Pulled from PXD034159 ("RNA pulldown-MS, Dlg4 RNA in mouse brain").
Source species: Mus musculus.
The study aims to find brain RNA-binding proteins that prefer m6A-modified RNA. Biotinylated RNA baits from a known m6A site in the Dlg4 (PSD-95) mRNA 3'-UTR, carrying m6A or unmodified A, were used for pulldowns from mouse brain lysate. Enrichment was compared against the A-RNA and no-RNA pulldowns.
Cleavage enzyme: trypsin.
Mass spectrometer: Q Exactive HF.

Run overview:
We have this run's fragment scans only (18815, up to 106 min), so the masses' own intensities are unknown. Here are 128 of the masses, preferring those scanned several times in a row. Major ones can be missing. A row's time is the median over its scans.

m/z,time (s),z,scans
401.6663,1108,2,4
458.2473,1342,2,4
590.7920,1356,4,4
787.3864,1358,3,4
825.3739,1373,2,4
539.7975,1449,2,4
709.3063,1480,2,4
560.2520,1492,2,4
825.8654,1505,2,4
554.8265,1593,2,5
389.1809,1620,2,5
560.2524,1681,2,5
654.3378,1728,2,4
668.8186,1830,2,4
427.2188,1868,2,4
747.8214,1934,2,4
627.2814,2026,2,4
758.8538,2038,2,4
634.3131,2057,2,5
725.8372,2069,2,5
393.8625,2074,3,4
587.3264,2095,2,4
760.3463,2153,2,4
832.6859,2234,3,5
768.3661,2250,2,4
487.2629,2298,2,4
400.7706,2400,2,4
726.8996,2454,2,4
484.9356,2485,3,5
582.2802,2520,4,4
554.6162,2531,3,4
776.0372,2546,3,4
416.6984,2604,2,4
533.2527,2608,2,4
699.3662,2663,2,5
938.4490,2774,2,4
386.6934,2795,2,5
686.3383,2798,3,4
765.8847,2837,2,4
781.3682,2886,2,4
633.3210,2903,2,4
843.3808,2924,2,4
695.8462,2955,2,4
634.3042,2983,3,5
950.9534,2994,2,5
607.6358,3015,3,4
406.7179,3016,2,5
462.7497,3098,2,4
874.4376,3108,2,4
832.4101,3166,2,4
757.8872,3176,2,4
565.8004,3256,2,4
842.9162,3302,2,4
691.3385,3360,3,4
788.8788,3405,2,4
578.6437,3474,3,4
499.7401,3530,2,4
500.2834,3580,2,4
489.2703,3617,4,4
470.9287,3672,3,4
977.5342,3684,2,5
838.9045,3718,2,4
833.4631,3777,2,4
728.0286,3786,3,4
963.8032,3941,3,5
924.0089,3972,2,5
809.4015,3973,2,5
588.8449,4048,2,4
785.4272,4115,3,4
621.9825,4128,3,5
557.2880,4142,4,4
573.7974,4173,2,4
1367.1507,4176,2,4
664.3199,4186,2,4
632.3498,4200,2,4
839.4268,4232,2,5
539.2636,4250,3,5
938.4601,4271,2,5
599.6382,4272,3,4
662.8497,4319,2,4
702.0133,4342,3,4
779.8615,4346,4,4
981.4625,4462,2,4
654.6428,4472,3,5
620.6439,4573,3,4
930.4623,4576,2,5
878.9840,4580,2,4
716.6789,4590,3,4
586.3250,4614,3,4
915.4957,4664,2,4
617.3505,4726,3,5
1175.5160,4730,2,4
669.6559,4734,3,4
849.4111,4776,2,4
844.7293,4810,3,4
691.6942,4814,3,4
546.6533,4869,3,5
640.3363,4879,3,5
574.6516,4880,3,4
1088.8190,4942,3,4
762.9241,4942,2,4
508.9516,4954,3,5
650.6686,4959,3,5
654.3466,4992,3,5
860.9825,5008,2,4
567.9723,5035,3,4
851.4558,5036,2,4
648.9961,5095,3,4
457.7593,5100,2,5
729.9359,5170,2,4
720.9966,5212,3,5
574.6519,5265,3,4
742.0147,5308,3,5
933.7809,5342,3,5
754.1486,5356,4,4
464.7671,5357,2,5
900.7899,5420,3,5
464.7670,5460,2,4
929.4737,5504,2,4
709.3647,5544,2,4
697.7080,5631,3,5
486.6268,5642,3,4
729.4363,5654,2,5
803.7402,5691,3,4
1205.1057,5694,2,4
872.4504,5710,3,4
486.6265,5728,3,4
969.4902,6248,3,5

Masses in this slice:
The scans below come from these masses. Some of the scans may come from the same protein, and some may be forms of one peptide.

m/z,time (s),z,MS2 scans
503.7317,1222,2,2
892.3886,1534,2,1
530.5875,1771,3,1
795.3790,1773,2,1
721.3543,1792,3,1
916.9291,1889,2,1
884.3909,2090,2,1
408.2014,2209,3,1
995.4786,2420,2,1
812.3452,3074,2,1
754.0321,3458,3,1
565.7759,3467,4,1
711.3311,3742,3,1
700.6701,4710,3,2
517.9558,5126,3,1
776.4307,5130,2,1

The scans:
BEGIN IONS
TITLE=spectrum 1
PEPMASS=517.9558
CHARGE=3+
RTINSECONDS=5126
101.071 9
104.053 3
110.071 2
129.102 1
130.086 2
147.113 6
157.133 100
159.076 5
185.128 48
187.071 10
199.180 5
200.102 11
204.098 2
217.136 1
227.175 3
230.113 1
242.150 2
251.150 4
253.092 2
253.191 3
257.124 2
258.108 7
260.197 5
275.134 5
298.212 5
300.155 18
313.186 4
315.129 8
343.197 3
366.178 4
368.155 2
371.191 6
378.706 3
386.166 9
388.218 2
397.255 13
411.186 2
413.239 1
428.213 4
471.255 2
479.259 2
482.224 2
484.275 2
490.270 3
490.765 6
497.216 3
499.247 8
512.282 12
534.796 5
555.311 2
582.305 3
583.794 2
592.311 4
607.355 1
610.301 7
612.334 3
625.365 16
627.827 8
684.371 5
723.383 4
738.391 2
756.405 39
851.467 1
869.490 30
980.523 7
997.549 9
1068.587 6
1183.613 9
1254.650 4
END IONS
Proposed peptides: {"ALLADAQIMLDHLK": "99%"}
Ion assignments: 157.133 (a2), 185.128 (b2), 756.405 (y6), 869.490 (y7), 300.155 (int LAD), 625.365 (y5), 397.255 (y3), 512.282 (y4), 200.102 (int AQ), 187.071 (int AD), 1183.613 (y10), 386.166 (int ADAQ), 997.549 (y8), 101.071 (immonium Q), 315.129 (int DAQ), 627.827 (y11²⁺), 980.523 (y8-NH3), 258.108 (int ADA), 371.191 (int LADA), 490.765 (y8-NH3²⁺), 1068.587 (y9), 147.113 (y1), 159.076 (int AD-CO), 298.212 (b3), 199.180 (int LL-CO), 684.371 (y12²⁺), 534.796 (y9²⁺), 260.197 (y2), 366.178 (int LDH), 428.213 (int DAQI), 251.150 (int HL), 592.311 (y10²⁺), 1254.650 (y11), 313.186 (y5²⁺), 490.270 (y8-H2O²⁺), 104.053 (immonium M), 378.706 (y6²⁺), 497.216 (int MLDH), 227.175 (int LL), 253.092 (int DH), 738.391 (y6-H2O), 479.259 (int LDHL), 130.086 (y1-NH3), 110.071 (immonium H), 242.150 (int QI), 583.794 (y10-NH3²⁺), 555.311 (b6), 484.275 (b5), 413.239 (int LLAD), 129.102 (y1-H2O), 607.355 (y5-H2O)

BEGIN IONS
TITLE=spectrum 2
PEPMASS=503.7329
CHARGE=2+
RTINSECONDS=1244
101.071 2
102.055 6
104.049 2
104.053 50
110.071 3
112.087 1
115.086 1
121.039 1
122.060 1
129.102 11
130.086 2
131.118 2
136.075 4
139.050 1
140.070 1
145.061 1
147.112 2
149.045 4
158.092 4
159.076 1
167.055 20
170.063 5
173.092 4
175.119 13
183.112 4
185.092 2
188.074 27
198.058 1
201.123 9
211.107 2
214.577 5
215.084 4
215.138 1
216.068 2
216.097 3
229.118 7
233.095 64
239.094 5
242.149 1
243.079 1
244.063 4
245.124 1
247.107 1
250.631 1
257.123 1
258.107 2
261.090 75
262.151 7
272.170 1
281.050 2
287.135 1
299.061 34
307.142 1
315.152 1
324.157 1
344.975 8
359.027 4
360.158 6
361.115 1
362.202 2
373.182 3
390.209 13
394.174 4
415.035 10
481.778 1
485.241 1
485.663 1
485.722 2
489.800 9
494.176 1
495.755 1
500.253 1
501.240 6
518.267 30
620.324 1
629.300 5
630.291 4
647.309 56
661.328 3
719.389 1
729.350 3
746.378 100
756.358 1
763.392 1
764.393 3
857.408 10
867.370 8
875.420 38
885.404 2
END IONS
Proposed peptides: {"MEVEQQSR": "99%"}
Ion assignments: 746.378 (y6), 261.090 (b2), 233.095 (a2), 647.309 (y5), 104.053 (immonium M), 875.420 (y7), 518.267 (y4), 175.119 (y1), 390.209 (y3), 857.408 (y7-H2O), 201.123 (int EV-CO), 262.151 (y2), 229.118 (int EV), 501.240 (y4-NH3), 360.158 (b3), 102.055 (immonium E), 629.300 (y5-H2O), 158.092 (y1-NH3), 729.350 (y6-NH3), 373.182 (y3-NH3), 216.097 (int QS), 211.107 (int EV-H2O), 101.071 (immonium Q), 258.107 (int EQ), 245.124 (y2-NH3), 243.079 (b2-H2O), 324.157 (y5²⁺), 500.253 (y4-H2O), 257.123 (int QQ), 112.087 (immonium R-NH3), 315.152 (y5-H2O²⁺), 250.631 (y4-H2O²⁺)

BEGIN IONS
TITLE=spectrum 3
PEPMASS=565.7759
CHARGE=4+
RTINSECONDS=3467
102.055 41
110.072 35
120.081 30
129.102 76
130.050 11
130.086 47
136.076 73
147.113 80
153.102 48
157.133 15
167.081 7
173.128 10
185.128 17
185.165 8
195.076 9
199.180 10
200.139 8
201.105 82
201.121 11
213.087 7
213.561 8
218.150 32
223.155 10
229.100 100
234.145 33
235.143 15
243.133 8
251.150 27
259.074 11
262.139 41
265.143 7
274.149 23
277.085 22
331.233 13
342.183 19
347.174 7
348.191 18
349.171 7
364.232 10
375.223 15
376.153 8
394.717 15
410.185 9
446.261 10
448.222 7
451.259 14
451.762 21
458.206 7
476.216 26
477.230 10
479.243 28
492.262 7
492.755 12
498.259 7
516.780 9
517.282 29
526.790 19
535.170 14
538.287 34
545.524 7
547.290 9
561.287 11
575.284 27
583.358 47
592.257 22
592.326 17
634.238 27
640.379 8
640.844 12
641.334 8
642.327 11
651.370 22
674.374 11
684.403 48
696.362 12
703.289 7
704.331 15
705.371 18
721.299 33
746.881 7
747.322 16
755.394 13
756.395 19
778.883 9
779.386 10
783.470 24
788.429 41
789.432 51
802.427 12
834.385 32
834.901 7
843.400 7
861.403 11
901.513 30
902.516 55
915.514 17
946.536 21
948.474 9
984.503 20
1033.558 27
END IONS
Proposed peptides: {"KAM[Oxidation]EVEM[Oxidation]EDLHLQIDDIAK": "99%"}
Ion assignments: 147.113 (y1), 129.102 (y1-H2O), 130.086 (y1-NH3), 102.055 (immonium E), 110.072 (immonium H), 218.150 (y2), 575.284 (b5), 476.216 (b4), 526.790 (y9²⁺), 705.371 (y12²⁺), 915.514 (y8), 704.331 (b6), 331.233 (y3), 640.844 (y11²⁺), 696.362 (y12-H2O²⁺), 802.427 (y7), 201.121 (y2-NH3), 561.287 (y5), 674.374 (y6), 779.386 (y13²⁺ 13C), 446.261 (y4), 364.232 (int LHL), 547.290 (a5), 778.883 (y13²⁺), 200.139 (b2), 376.153 (int M[Oxidation]EV), 843.400 (y14²⁺), 448.222 (a4), 347.174 (b3), 458.206 (b4-H2O), 746.881 (y13-CH4SO²⁺)
Likely co-fragmented peptide: LAYVTPTIPR (2+), giving 185.128 (b2), 348.191 (b3), 583.358 (y5), 684.403 (y6), 783.470 (y7), 946.536 (y8)

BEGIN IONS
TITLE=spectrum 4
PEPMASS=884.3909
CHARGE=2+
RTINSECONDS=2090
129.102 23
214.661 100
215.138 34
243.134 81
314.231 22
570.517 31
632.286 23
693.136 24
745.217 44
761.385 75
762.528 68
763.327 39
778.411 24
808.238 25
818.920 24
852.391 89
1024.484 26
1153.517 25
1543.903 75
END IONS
Proposed peptides: {"LEEDQEDMNELM[Oxidation]KK": "85%", "something unlisted": "15%"}
Ion assignments: 852.391 (precursor-CH4SO²⁺), 243.134 (b2), 761.385 (y6-NH3), 763.327 (y12²⁺), 215.138 (a2), 1024.484 (y8), 1153.517 (y9), 778.411 (y6), 129.102 (y1-H2O), 632.286 (y10-H2O²⁺)

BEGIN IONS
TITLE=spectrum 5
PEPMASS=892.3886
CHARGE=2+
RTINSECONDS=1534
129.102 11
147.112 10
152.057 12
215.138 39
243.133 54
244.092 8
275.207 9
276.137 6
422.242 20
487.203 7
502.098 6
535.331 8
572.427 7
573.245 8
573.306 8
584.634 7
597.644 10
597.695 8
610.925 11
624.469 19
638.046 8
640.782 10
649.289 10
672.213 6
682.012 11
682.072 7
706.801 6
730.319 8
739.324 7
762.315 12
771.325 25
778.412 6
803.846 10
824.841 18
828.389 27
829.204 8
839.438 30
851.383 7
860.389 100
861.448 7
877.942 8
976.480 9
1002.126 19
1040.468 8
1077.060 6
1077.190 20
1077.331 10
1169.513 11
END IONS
Relative to scan 4, the neutral mass is about 16.00 Da heavier. Recurring here: that scan's b2 and y6. Shifted by that mass, divided by the ion's charge: that scan's y8 to 1040.468, y9 to 1169.513, y12²⁺ to 771.325.
Proposed peptides: {"LEEDQEDM[Oxidation]NELM[Oxidation]KK": "99%"}
Ion assignments: 860.389 (precursor-CH4SO²⁺), 243.133 (b2), 215.138 (a2), 771.325 (y12²⁺), 422.242 (y3), 762.315 (y12-H2O²⁺), 129.102 (y1-H2O), 1169.513 (y9), 147.112 (y1), 640.782 (y10-NH3²⁺), 649.289 (y10²⁺), 976.480 (y8-CH4SO), 275.207 (y2), 1040.468 (y8), 535.331 (y4), 487.203 (b4), 739.324 (y12-CH4SO²⁺), 861.448 (y7-CH4SO), 706.801 (y11²⁺), 778.412 (y6)

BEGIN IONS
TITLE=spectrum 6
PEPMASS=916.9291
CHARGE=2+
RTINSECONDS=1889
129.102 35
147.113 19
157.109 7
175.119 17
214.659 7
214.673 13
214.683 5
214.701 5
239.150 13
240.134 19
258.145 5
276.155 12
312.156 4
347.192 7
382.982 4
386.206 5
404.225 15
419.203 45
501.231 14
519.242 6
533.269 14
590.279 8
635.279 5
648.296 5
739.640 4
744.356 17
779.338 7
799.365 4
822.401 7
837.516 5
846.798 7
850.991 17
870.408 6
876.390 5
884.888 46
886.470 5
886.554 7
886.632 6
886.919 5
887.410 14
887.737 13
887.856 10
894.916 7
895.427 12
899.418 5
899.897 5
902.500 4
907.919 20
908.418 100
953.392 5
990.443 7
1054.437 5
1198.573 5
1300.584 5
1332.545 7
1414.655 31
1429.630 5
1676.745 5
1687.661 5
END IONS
Proposed peptides: {"RFDSELSQAHEETQR": "99%"}
Ion assignments: 908.418 (precursor-NH3²⁺), 419.203 (b3), 1414.655 (y12), 907.919 (precursor-H2O²⁺), 175.119 (y1), 404.225 (y3), 533.269 (y4), 157.109 (y1-H2O), 870.408 (y7), 1198.573 (y10), 1300.584 (b11), 1429.630 (b12), 1676.745 (y14), 635.279 (b5), 799.365 (y6)

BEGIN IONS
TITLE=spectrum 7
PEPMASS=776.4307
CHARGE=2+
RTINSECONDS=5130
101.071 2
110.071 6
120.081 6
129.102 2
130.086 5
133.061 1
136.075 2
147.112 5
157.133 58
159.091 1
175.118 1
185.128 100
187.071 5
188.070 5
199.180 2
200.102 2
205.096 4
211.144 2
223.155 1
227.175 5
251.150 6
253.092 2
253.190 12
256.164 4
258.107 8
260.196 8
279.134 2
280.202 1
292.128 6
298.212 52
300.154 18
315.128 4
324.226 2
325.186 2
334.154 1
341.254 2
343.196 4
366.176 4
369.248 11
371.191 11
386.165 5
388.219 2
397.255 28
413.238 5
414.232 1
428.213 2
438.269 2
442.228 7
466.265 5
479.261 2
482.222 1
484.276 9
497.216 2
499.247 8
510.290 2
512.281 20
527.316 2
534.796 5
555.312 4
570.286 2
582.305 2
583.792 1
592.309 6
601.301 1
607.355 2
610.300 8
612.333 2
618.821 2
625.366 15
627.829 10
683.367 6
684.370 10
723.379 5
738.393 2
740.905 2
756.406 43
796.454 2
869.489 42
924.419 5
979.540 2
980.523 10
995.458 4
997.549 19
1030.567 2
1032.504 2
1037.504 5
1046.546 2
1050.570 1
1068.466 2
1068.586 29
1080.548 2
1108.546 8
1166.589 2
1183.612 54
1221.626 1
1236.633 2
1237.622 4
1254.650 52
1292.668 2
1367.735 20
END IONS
The same neutral mass as scan 1, in a different charge state and at about the same time. Shared peaks include that scan's y8, y9, y9²⁺, y10, y10²⁺, y11, y11²⁺ and y12²⁺.
Proposed peptides: {"ALLADAQIMLDHLK": "99%"}
Ion assignments: 185.128 (b2), 157.133 (a2), 1183.612 (y10), 1254.650 (y11), 298.212 (b3), 756.406 (y6), 869.489 (y7), 1068.586 (y9), 397.255 (y3), 512.281 (y4), 1367.735 (y12), 997.549 (y8), 300.154 (int LAD), 625.366 (y5), 369.248 (b4), 371.191 (int LADA), 684.370 (y12²⁺), 980.523 (y8-NH3), 627.829 (y11²⁺), 484.276 (b5), 258.107 (int ADA), 260.196 (y2), 592.309 (y10²⁺), 110.071 (immonium H), 683.367 (b7), 251.150 (int HL), 147.112 (y1), 386.165 (int ADAQ), 187.071 (int AD), 413.238 (int LLAD), 466.265 (b5-H2O), 534.796 (y9²⁺), 227.175 (int LL), 130.086 (y1-NH3), 1237.622 (y11-NH3), 315.128 (int DAQ), 555.312 (b6), 366.176 (int LDH), 200.102 (int AQ), 199.180 (int LL-CO), 341.254 (a4), 129.102 (y1-H2O), 796.454 (b8), 979.540 (y8-H2O), 101.071 (immonium Q), 1292.668 (b12), 618.821 (y11-H2O²⁺), 497.216 (int MLDH), 607.355 (y5-H2O), 527.316 (a6), 740.905 (y13²⁺), 428.213 (int DAQI), 1236.633 (y11-H2O), 253.092 (int DH), 1166.589 (y10-NH3), 738.393 (y6-H2O), 479.261 (int LDHL), 1050.570 (y9-H2O), 583.792 (y10-NH3²⁺), 280.202 (b3-H2O), 223.155 (int HL-CO)

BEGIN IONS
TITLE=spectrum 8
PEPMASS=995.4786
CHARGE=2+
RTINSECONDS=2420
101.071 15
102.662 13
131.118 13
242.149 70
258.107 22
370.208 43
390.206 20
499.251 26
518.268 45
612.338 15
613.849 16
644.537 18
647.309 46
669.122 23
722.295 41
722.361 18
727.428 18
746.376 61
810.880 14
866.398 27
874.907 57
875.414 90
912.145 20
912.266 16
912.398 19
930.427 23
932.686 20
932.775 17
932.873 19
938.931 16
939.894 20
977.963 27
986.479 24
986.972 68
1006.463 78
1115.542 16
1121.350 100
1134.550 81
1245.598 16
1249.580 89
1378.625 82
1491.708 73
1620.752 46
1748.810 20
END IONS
Against scan 2, the neutral mass is about 983.49 Da heavier. Recurring here: that scan's y3, y4, y5, y6 and y7.
Proposed peptides: {"LQQELEDKMEVEQQSR": "99%"}
Ion assignments: 875.414 (y7), 1249.580 (y10), 1378.625 (y11), 1134.550 (y9), 1006.463 (y8), 1491.708 (y12), 242.149 (b2), 986.972 (precursor-NH3²⁺), 746.376 (y6), 874.907 (y14²⁺), 647.309 (y5), 1620.752 (y13), 518.268 (y4), 370.208 (b3), 866.398 (y14-NH3²⁺), 499.251 (b4), 986.479 (precursor-H2O²⁺), 930.427 (y15-NH3²⁺), 258.107 (int QE), 390.206 (y3), 1748.810 (y14), 938.931 (y15²⁺), 1115.542 (b9), 101.071 (immonium Q), 612.338 (b5), 810.880 (y13²⁺)

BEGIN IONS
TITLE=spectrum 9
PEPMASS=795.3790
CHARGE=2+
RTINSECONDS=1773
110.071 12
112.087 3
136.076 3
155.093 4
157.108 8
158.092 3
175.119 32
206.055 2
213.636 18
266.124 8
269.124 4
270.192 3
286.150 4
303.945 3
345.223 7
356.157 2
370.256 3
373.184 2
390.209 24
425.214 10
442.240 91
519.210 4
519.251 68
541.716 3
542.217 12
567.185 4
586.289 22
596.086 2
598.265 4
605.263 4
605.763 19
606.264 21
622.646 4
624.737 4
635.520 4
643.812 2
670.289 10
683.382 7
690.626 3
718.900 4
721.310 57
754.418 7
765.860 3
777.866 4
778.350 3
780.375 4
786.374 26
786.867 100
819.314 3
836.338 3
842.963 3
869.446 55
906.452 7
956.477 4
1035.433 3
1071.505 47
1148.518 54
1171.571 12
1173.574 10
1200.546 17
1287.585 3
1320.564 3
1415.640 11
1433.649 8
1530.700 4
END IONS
Proposed peptides: {"RLGDLQADSDESQR": "99%"}
Ion assignments: 786.867 (precursor-NH3²⁺), 442.240 (b4), 519.251 (y4), 721.310 (y6), 869.446 (b8), 1148.518 (y10), 1071.505 (b10), 175.119 (y1), 786.374 (precursor-H2O²⁺), 390.209 (y3), 1200.546 (b11), 1415.640 (b13), 425.214 (b4-NH3), 157.108 (y1-H2O), 1433.649 (y13), 683.382 (b6), 754.418 (b7), 286.150 (y2-NH3), 956.477 (b9), 270.192 (b2), 112.087 (immonium R-NH3), 1320.564 (y12), 1287.585 (b12), 158.092 (y1-NH3), 1035.433 (y9), 836.338 (y7), 819.314 (y7-NH3), 373.184 (y3-NH3)

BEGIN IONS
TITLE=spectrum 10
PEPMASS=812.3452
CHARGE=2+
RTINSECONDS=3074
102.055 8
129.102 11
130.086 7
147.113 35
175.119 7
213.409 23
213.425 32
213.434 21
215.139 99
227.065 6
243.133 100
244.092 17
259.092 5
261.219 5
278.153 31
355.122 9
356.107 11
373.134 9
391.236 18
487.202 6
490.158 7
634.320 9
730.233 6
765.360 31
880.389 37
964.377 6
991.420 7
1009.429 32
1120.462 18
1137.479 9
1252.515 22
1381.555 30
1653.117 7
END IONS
Relative to scan 4, this peptide measures about 144.09 Da lighter. The peaks in common include that scan's b2. Moved by the same mass: scan 4's y6 to 634.320 (y5 here), y8 to 880.389 (y7 here), y9 to 1009.429 (y8 here).
Proposed peptides: {"LEEDQEDMNELMK": "99%"}
Ion assignments: 243.133 (b2), 215.139 (a2), 880.389 (y7), 147.113 (y1), 1009.429 (y8), 278.153 (y2), 765.360 (y6), 1381.555 (y11), 1252.515 (y10), 1120.462 (y9-NH3), 391.236 (y3), 244.092 (int DQ), 129.102 (y1-H2O), 1137.479 (y9), 355.122 (int EDQ-H2O), 634.320 (y5), 373.134 (int EDQ), 102.055 (immonium E), 130.086 (y1-NH3), 991.420 (y8-H2O), 490.158 (int EDMN), 487.202 (b4), 259.092 (int EE)

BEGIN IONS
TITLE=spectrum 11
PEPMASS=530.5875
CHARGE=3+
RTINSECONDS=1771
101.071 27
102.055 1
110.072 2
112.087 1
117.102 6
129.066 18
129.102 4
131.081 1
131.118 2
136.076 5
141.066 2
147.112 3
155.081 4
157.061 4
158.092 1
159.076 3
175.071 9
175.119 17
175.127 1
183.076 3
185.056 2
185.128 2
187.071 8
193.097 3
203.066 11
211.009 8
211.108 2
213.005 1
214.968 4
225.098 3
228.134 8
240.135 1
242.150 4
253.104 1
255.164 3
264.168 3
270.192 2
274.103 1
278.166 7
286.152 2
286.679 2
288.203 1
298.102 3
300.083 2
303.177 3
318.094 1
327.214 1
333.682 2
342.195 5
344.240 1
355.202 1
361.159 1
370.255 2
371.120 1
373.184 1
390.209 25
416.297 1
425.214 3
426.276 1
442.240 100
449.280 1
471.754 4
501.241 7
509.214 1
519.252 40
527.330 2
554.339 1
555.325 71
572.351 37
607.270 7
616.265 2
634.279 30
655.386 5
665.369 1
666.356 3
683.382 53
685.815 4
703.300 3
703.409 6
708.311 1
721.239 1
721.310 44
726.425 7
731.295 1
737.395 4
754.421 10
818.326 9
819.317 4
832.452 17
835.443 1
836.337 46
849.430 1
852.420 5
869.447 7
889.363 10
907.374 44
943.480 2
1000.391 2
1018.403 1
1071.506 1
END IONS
Same neutral mass as scan 9, at another charge and at about the same time. Shared peaks include that scan's b7, b8, b10, y1, y3, y4, y6 and y7.
Proposed peptides: {"RLGDLQADSDESQR": "99%"}
Ion assignments: 442.240 (b4), 555.325 (b5), 683.382 (b6), 836.337 (y7), 721.310 (y6), 907.374 (y8), 519.252 (y4), 634.279 (y5), 101.071 (immonium Q), 390.209 (y3), 175.119 (y1), 203.066 (int DS), 754.421 (b7), 889.363 (y8-H2O), 175.071 (int DS-CO), 818.326 (y7-H2O), 187.071 (int AD), 869.447 (b8), 278.166 (b5²⁺), 501.241 (y4-H2O), 726.425 (a7), 655.386 (a6), 342.195 (b6²⁺), 852.420 (b8-NH3), 242.150 (int LQ), 819.317 (y7-NH3), 737.395 (b7-NH3), 159.076 (int AD-CO), 303.177 (y2), 425.214 (b4-NH3), 703.300 (y6-H2O), 666.356 (b6-NH3), 286.152 (y2-NH3), 616.265 (y5-H2O), 185.056 (int DS-H2O), 300.083 (int DSD-H2O), 333.682 (b6-NH3²⁺), 270.192 (b2), 527.330 (a5), 373.184 (y3-NH3), 158.092 (y1-NH3), 1018.403 (y9-NH3), 102.055 (immonium E), 318.094 (int DSD), 327.214 (b3), 361.159 (y6²⁺), 274.103 (int ADS), 509.214 (y9-H2O²⁺), 112.087 (immonium R-NH3), 1071.506 (b10), 665.369 (b6-H2O)

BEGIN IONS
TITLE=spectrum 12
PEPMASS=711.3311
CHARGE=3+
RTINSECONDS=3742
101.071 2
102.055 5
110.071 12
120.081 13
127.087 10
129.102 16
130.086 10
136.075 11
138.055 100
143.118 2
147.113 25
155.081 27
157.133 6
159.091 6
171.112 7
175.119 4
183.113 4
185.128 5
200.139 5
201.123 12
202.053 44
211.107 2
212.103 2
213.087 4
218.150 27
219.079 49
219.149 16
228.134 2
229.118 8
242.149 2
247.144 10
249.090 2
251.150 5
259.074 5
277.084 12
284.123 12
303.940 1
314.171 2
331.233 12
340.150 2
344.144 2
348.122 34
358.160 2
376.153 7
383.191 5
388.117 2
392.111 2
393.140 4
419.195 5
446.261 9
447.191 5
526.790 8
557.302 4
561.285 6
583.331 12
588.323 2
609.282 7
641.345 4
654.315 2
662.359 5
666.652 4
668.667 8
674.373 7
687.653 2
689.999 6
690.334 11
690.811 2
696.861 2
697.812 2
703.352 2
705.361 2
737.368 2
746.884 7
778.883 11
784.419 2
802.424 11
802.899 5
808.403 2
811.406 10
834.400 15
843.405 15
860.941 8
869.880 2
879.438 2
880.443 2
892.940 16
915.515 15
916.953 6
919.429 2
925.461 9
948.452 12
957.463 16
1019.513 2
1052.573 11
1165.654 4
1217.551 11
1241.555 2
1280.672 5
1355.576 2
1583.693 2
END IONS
Compared with scan 3, this peptide measures about 128.10 Da lighter. Shared peaks include scan 3's y5, y6, y7, y8, y9²⁺, y12²⁺, y13²⁺ and y14²⁺. Moved by the same mass: scan 3's b4 to 348.122 (b3 here), b5 to 447.191 (b4 here).
Proposed peptides: {"AM[Oxidation]EVEM[Oxidation]EDLHLQIDDIAK": "99%"}
Ion assignments: 219.079 (b2), 348.122 (b3), 155.081 (b2-CH4SO), 218.150 (y2), 147.113 (y1), 892.940 (y15²⁺), 129.102 (y1-H2O), 957.463 (y16²⁺), 915.515 (y8), 843.405 (y14²⁺), 834.400 (y14-H2O²⁺), 948.452 (y16-H2O²⁺), 284.123 (b3-CH4SO), 277.084 (int M[Oxidation]E), 583.331 (y10²⁺), 110.071 (immonium H), 201.123 (y2-NH3), 331.233 (y3), 778.883 (y13²⁺), 802.424 (y7), 690.334 (precursor-CH4SO³⁺ 13C), 1052.573 (y9), 811.406 (y14-CH4SO²⁺), 130.086 (y1-NH3), 925.461 (y16-CH4SO²⁺), 446.261 (y4), 526.790 (y9²⁺), 860.941 (y15-CH4SO²⁺), 229.118 (int EV), 674.373 (y6), 376.153 (int M[Oxidation]EV), 746.884 (y13-CH4SO²⁺), 689.999 (precursor-CH4SO³⁺), 157.133 (int IA-CO), 561.285 (y5), 419.195 (a4), 1280.672 (y11), 251.150 (int LH), 102.055 (immonium E), 383.191 (b4-CH4SO), 200.139 (y2-H2O), 447.191 (b4), 185.128 (int IA), 259.074 (int M[Oxidation]E-H2O), 1165.654 (y10), 211.107 (int EV-H2O), 705.361 (y12²⁺), 392.111 (int M[Oxidation]ED), 242.149 (int LQ), 344.144 (int IDD), 249.090 (int M[Oxidation]E-CO), 358.160 (int EVE), 101.071 (immonium Q), 687.653 (y17³⁺), 340.150 (int EVE-H2O), 784.419 (y7-H2O)

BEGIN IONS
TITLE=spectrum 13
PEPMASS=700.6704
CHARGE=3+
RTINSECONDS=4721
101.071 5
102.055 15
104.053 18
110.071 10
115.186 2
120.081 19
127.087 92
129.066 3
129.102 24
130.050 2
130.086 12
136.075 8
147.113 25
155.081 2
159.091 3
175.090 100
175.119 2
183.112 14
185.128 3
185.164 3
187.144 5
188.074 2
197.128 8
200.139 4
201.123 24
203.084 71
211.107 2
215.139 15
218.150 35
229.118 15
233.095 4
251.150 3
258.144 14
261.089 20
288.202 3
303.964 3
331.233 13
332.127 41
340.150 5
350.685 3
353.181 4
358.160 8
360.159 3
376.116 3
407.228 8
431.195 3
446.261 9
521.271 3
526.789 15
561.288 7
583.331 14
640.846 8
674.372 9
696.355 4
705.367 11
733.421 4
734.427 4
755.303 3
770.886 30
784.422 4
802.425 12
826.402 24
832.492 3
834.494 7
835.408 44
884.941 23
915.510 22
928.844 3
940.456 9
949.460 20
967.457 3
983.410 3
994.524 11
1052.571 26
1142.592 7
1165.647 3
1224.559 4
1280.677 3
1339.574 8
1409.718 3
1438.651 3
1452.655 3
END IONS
Compared with scan 12, this peptide measures about 31.98 Da lighter. Shared peaks include that scan's y7, y8, y9, y9²⁺, y10, y10²⁺, y11 and y12²⁺.
Proposed peptides: {"AMEVEMEDLHLQIDDIAK": "99%"}
Ion assignments: 175.090 (a2), 203.084 (b2), 835.408 (y14²⁺), 332.127 (b3), 218.150 (y2), 770.886 (y13²⁺), 1052.571 (y9), 147.113 (y1), 201.123 (y2-NH3), 826.402 (y14-H2O²⁺), 129.102 (y1-H2O), 884.941 (y15²⁺), 915.510 (y8), 261.089 (int ME), 949.460 (y16²⁺), 104.053 (immonium M), 102.055 (immonium E), 526.789 (y9²⁺), 229.118 (int EV), 583.331 (y10²⁺), 331.233 (y3), 802.425 (y7), 130.086 (y1-NH3), 705.367 (y12²⁺), 110.071 (immonium H), 674.372 (y6), 446.261 (y4), 940.456 (y16-H2O²⁺), 640.846 (y11²⁺), 358.160 (int EVE), 561.288 (y5), 101.071 (immonium Q), 340.150 (int EVE-H2O), 233.095 (int ME-CO), 200.139 (y2-H2O), 784.422 (y7-H2O), 696.355 (y12-H2O²⁺), 185.128 (int IA), 1165.647 (y10), 376.116 (int MED), 1280.677 (y11), 251.150 (int LH), 1409.718 (y12), 431.195 (b4), 360.159 (int MEV), 211.107 (int EV-H2O)

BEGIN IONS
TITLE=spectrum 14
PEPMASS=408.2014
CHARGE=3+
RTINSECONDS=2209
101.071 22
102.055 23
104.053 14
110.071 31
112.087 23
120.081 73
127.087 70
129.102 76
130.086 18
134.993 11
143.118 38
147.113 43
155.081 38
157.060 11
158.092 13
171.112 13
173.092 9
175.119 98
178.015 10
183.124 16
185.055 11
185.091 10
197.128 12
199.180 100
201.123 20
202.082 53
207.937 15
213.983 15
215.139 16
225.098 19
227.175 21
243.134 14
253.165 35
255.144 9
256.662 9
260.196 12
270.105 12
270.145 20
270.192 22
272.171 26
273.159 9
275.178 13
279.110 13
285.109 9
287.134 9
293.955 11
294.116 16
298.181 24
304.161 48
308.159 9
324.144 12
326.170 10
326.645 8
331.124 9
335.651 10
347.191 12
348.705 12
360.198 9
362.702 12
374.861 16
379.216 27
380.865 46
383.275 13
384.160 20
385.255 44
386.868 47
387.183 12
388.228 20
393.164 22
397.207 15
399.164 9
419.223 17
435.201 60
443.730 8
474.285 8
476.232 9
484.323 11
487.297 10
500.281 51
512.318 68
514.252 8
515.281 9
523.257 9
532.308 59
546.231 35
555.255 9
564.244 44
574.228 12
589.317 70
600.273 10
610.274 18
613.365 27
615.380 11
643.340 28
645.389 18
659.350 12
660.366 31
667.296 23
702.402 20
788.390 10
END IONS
Proposed peptides: {"LRLEM[Oxidation]EMER": "99%"}
Ion assignments: 175.119 (y1), 127.087 (b2-NH3²⁺), 512.318 (b4), 435.201 (y3), 304.161 (y2), 386.868 (precursor-CH4SO³⁺), 564.244 (y4), 546.231 (y4-H2O), 253.165 (b2-NH3), 102.055 (immonium E), 112.087 (immonium R-NH3), 270.192 (b2), 104.053 (immonium M), 383.275 (b3), 158.092 (y1-NH3), 659.350 (b5), 484.323 (a4), 788.390 (b6), 287.134 (y2-NH3), 256.662 (b4²⁺), 555.255 (y8²⁺), 523.257 (y8-CH4SO²⁺)

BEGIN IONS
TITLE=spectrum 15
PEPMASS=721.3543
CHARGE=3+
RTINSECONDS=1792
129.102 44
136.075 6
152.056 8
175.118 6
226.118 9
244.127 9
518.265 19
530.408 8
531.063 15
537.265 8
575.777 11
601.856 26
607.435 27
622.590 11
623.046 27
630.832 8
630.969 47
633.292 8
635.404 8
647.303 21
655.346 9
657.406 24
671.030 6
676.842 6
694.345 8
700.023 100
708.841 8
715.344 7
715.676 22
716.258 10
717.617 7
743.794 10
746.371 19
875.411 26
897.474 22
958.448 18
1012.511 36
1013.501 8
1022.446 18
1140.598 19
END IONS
Relative to scan 8, this peptide measures about 172.10 Da heavier. Shared peaks include scan 8's y4, y5, y6 and y7.
Proposed peptides: {"RLQQELEDKM[Oxidation]EVEQQSR": "99%"}
Ion assignments: 700.023 (precursor-CH4SO³⁺), 1012.511 (b8), 875.411 (y7), 897.474 (b7), 715.676 (precursor-NH3³⁺), 647.303 (y5), 518.265 (y4), 746.371 (y6), 1140.598 (b9), 958.448 (y8-CH4SO), 1022.446 (y8), 575.777 (y9²⁺), 655.346 (b5), 708.841 (b11²⁺), 633.292 (y10²⁺), 715.344 (precursor-H2O³⁺), 175.118 (y1)

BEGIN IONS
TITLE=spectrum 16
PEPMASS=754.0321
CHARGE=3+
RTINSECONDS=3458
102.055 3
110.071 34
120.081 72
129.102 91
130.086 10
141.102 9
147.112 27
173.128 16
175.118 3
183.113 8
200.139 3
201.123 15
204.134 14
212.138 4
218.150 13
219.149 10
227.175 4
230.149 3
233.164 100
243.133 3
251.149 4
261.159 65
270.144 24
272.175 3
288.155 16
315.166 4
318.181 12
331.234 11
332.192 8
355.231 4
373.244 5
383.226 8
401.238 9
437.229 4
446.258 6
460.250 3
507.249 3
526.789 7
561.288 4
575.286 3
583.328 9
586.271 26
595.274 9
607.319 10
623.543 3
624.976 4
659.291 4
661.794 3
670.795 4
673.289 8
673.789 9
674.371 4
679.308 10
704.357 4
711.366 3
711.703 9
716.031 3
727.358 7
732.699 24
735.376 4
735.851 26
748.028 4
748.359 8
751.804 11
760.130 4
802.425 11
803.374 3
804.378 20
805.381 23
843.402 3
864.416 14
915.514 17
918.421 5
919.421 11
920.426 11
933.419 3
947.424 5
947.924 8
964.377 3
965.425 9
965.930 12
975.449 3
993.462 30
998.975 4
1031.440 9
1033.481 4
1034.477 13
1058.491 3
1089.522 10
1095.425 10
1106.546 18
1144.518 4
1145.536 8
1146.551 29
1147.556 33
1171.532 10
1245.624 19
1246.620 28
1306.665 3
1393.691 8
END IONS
Same neutral mass as scan 3, at another charge and at about the same time. The peaks in common include that scan's y3, y4, y5, y6, y7, y8, y9²⁺ and y14²⁺.
Proposed peptides: {"KAM[Oxidation]EVEM[Oxidation]EDLHLQIDDIAK": "99%"}
Ion assignments: 129.102 (y1-H2O), 110.071 (immonium H), 147.112 (y1), 732.699 (precursor-CH4SO³⁺), 915.514 (y8), 201.123 (y2-NH3), 218.150 (y2), 965.930 (b16²⁺ 13C), 331.234 (y3), 802.425 (y7), 130.086 (y1-NH3), 1095.425 (b9), 965.425 (b16²⁺), 673.789 (b11²⁺ 13C), 583.328 (y10²⁺), 1031.440 (b9-CH4SO), 748.359 (precursor-NH3³⁺), 673.289 (b11²⁺), 183.113 (b2-NH3), 526.789 (y9²⁺), 446.258 (y4), 1144.518 (b10-CH4SO), 748.028 (precursor-H2O³⁺), 561.288 (y5), 674.371 (y6), 200.139 (b2), 843.402 (y14²⁺), 575.286 (b5), 102.055 (immonium E)

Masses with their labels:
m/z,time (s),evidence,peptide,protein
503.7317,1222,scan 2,MEVEQQSR,Myo18a
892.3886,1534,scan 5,LEEDQEDM[Oxidation]NELM[Oxidation]KK,Myo18a
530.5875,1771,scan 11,RLGDLQADSDESQR,Myo18a
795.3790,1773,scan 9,RLGDLQADSDESQR,Myo18a
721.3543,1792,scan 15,RLQQELEDKM[Oxidation]EVEQQSR,Myo18a
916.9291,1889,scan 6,RFDSELSQAHEETQR,Myo18a
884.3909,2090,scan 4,LEEDQEDMNELM[Oxidation]KK,Myo18a
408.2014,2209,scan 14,LRLEM[Oxidation]EMER,Myo18a
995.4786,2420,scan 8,LQQELEDKMEVEQQSR,Myo18a
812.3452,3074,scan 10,LEEDQEDMNELMK,Myo18a
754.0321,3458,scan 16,KAM[Oxidation]EVEM[Oxidation]EDLHLQIDDIAK,Myo18a
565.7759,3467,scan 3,KAM[Oxidation]EVEM[Oxidation]EDLHLQIDDIAK,Myo18a
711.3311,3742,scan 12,AM[Oxidation]EVEM[Oxidation]EDLHLQIDDIAK,Myo18a
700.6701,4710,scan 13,AMEVEMEDLHLQIDDIAK,Myo18a
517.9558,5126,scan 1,ALLADAQIMLDHLK,Myo18a
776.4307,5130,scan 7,ALLADAQIMLDHLK,Myo18a

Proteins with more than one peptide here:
- Scans 1, 2, 3, 4, 5, 6, 7, 8, 9, 10, 11, 12, 13, 14, 15 and 16: 11 peptides of Unconventional myosin-XVIIIa (Myo18a, Q9JMH9). These scans cover residues 1384-1400, 1406-1419, 1458-1472, 1569-1577, 1659-1672, 1703-1721 and 1744-1757 of its 2050 residues.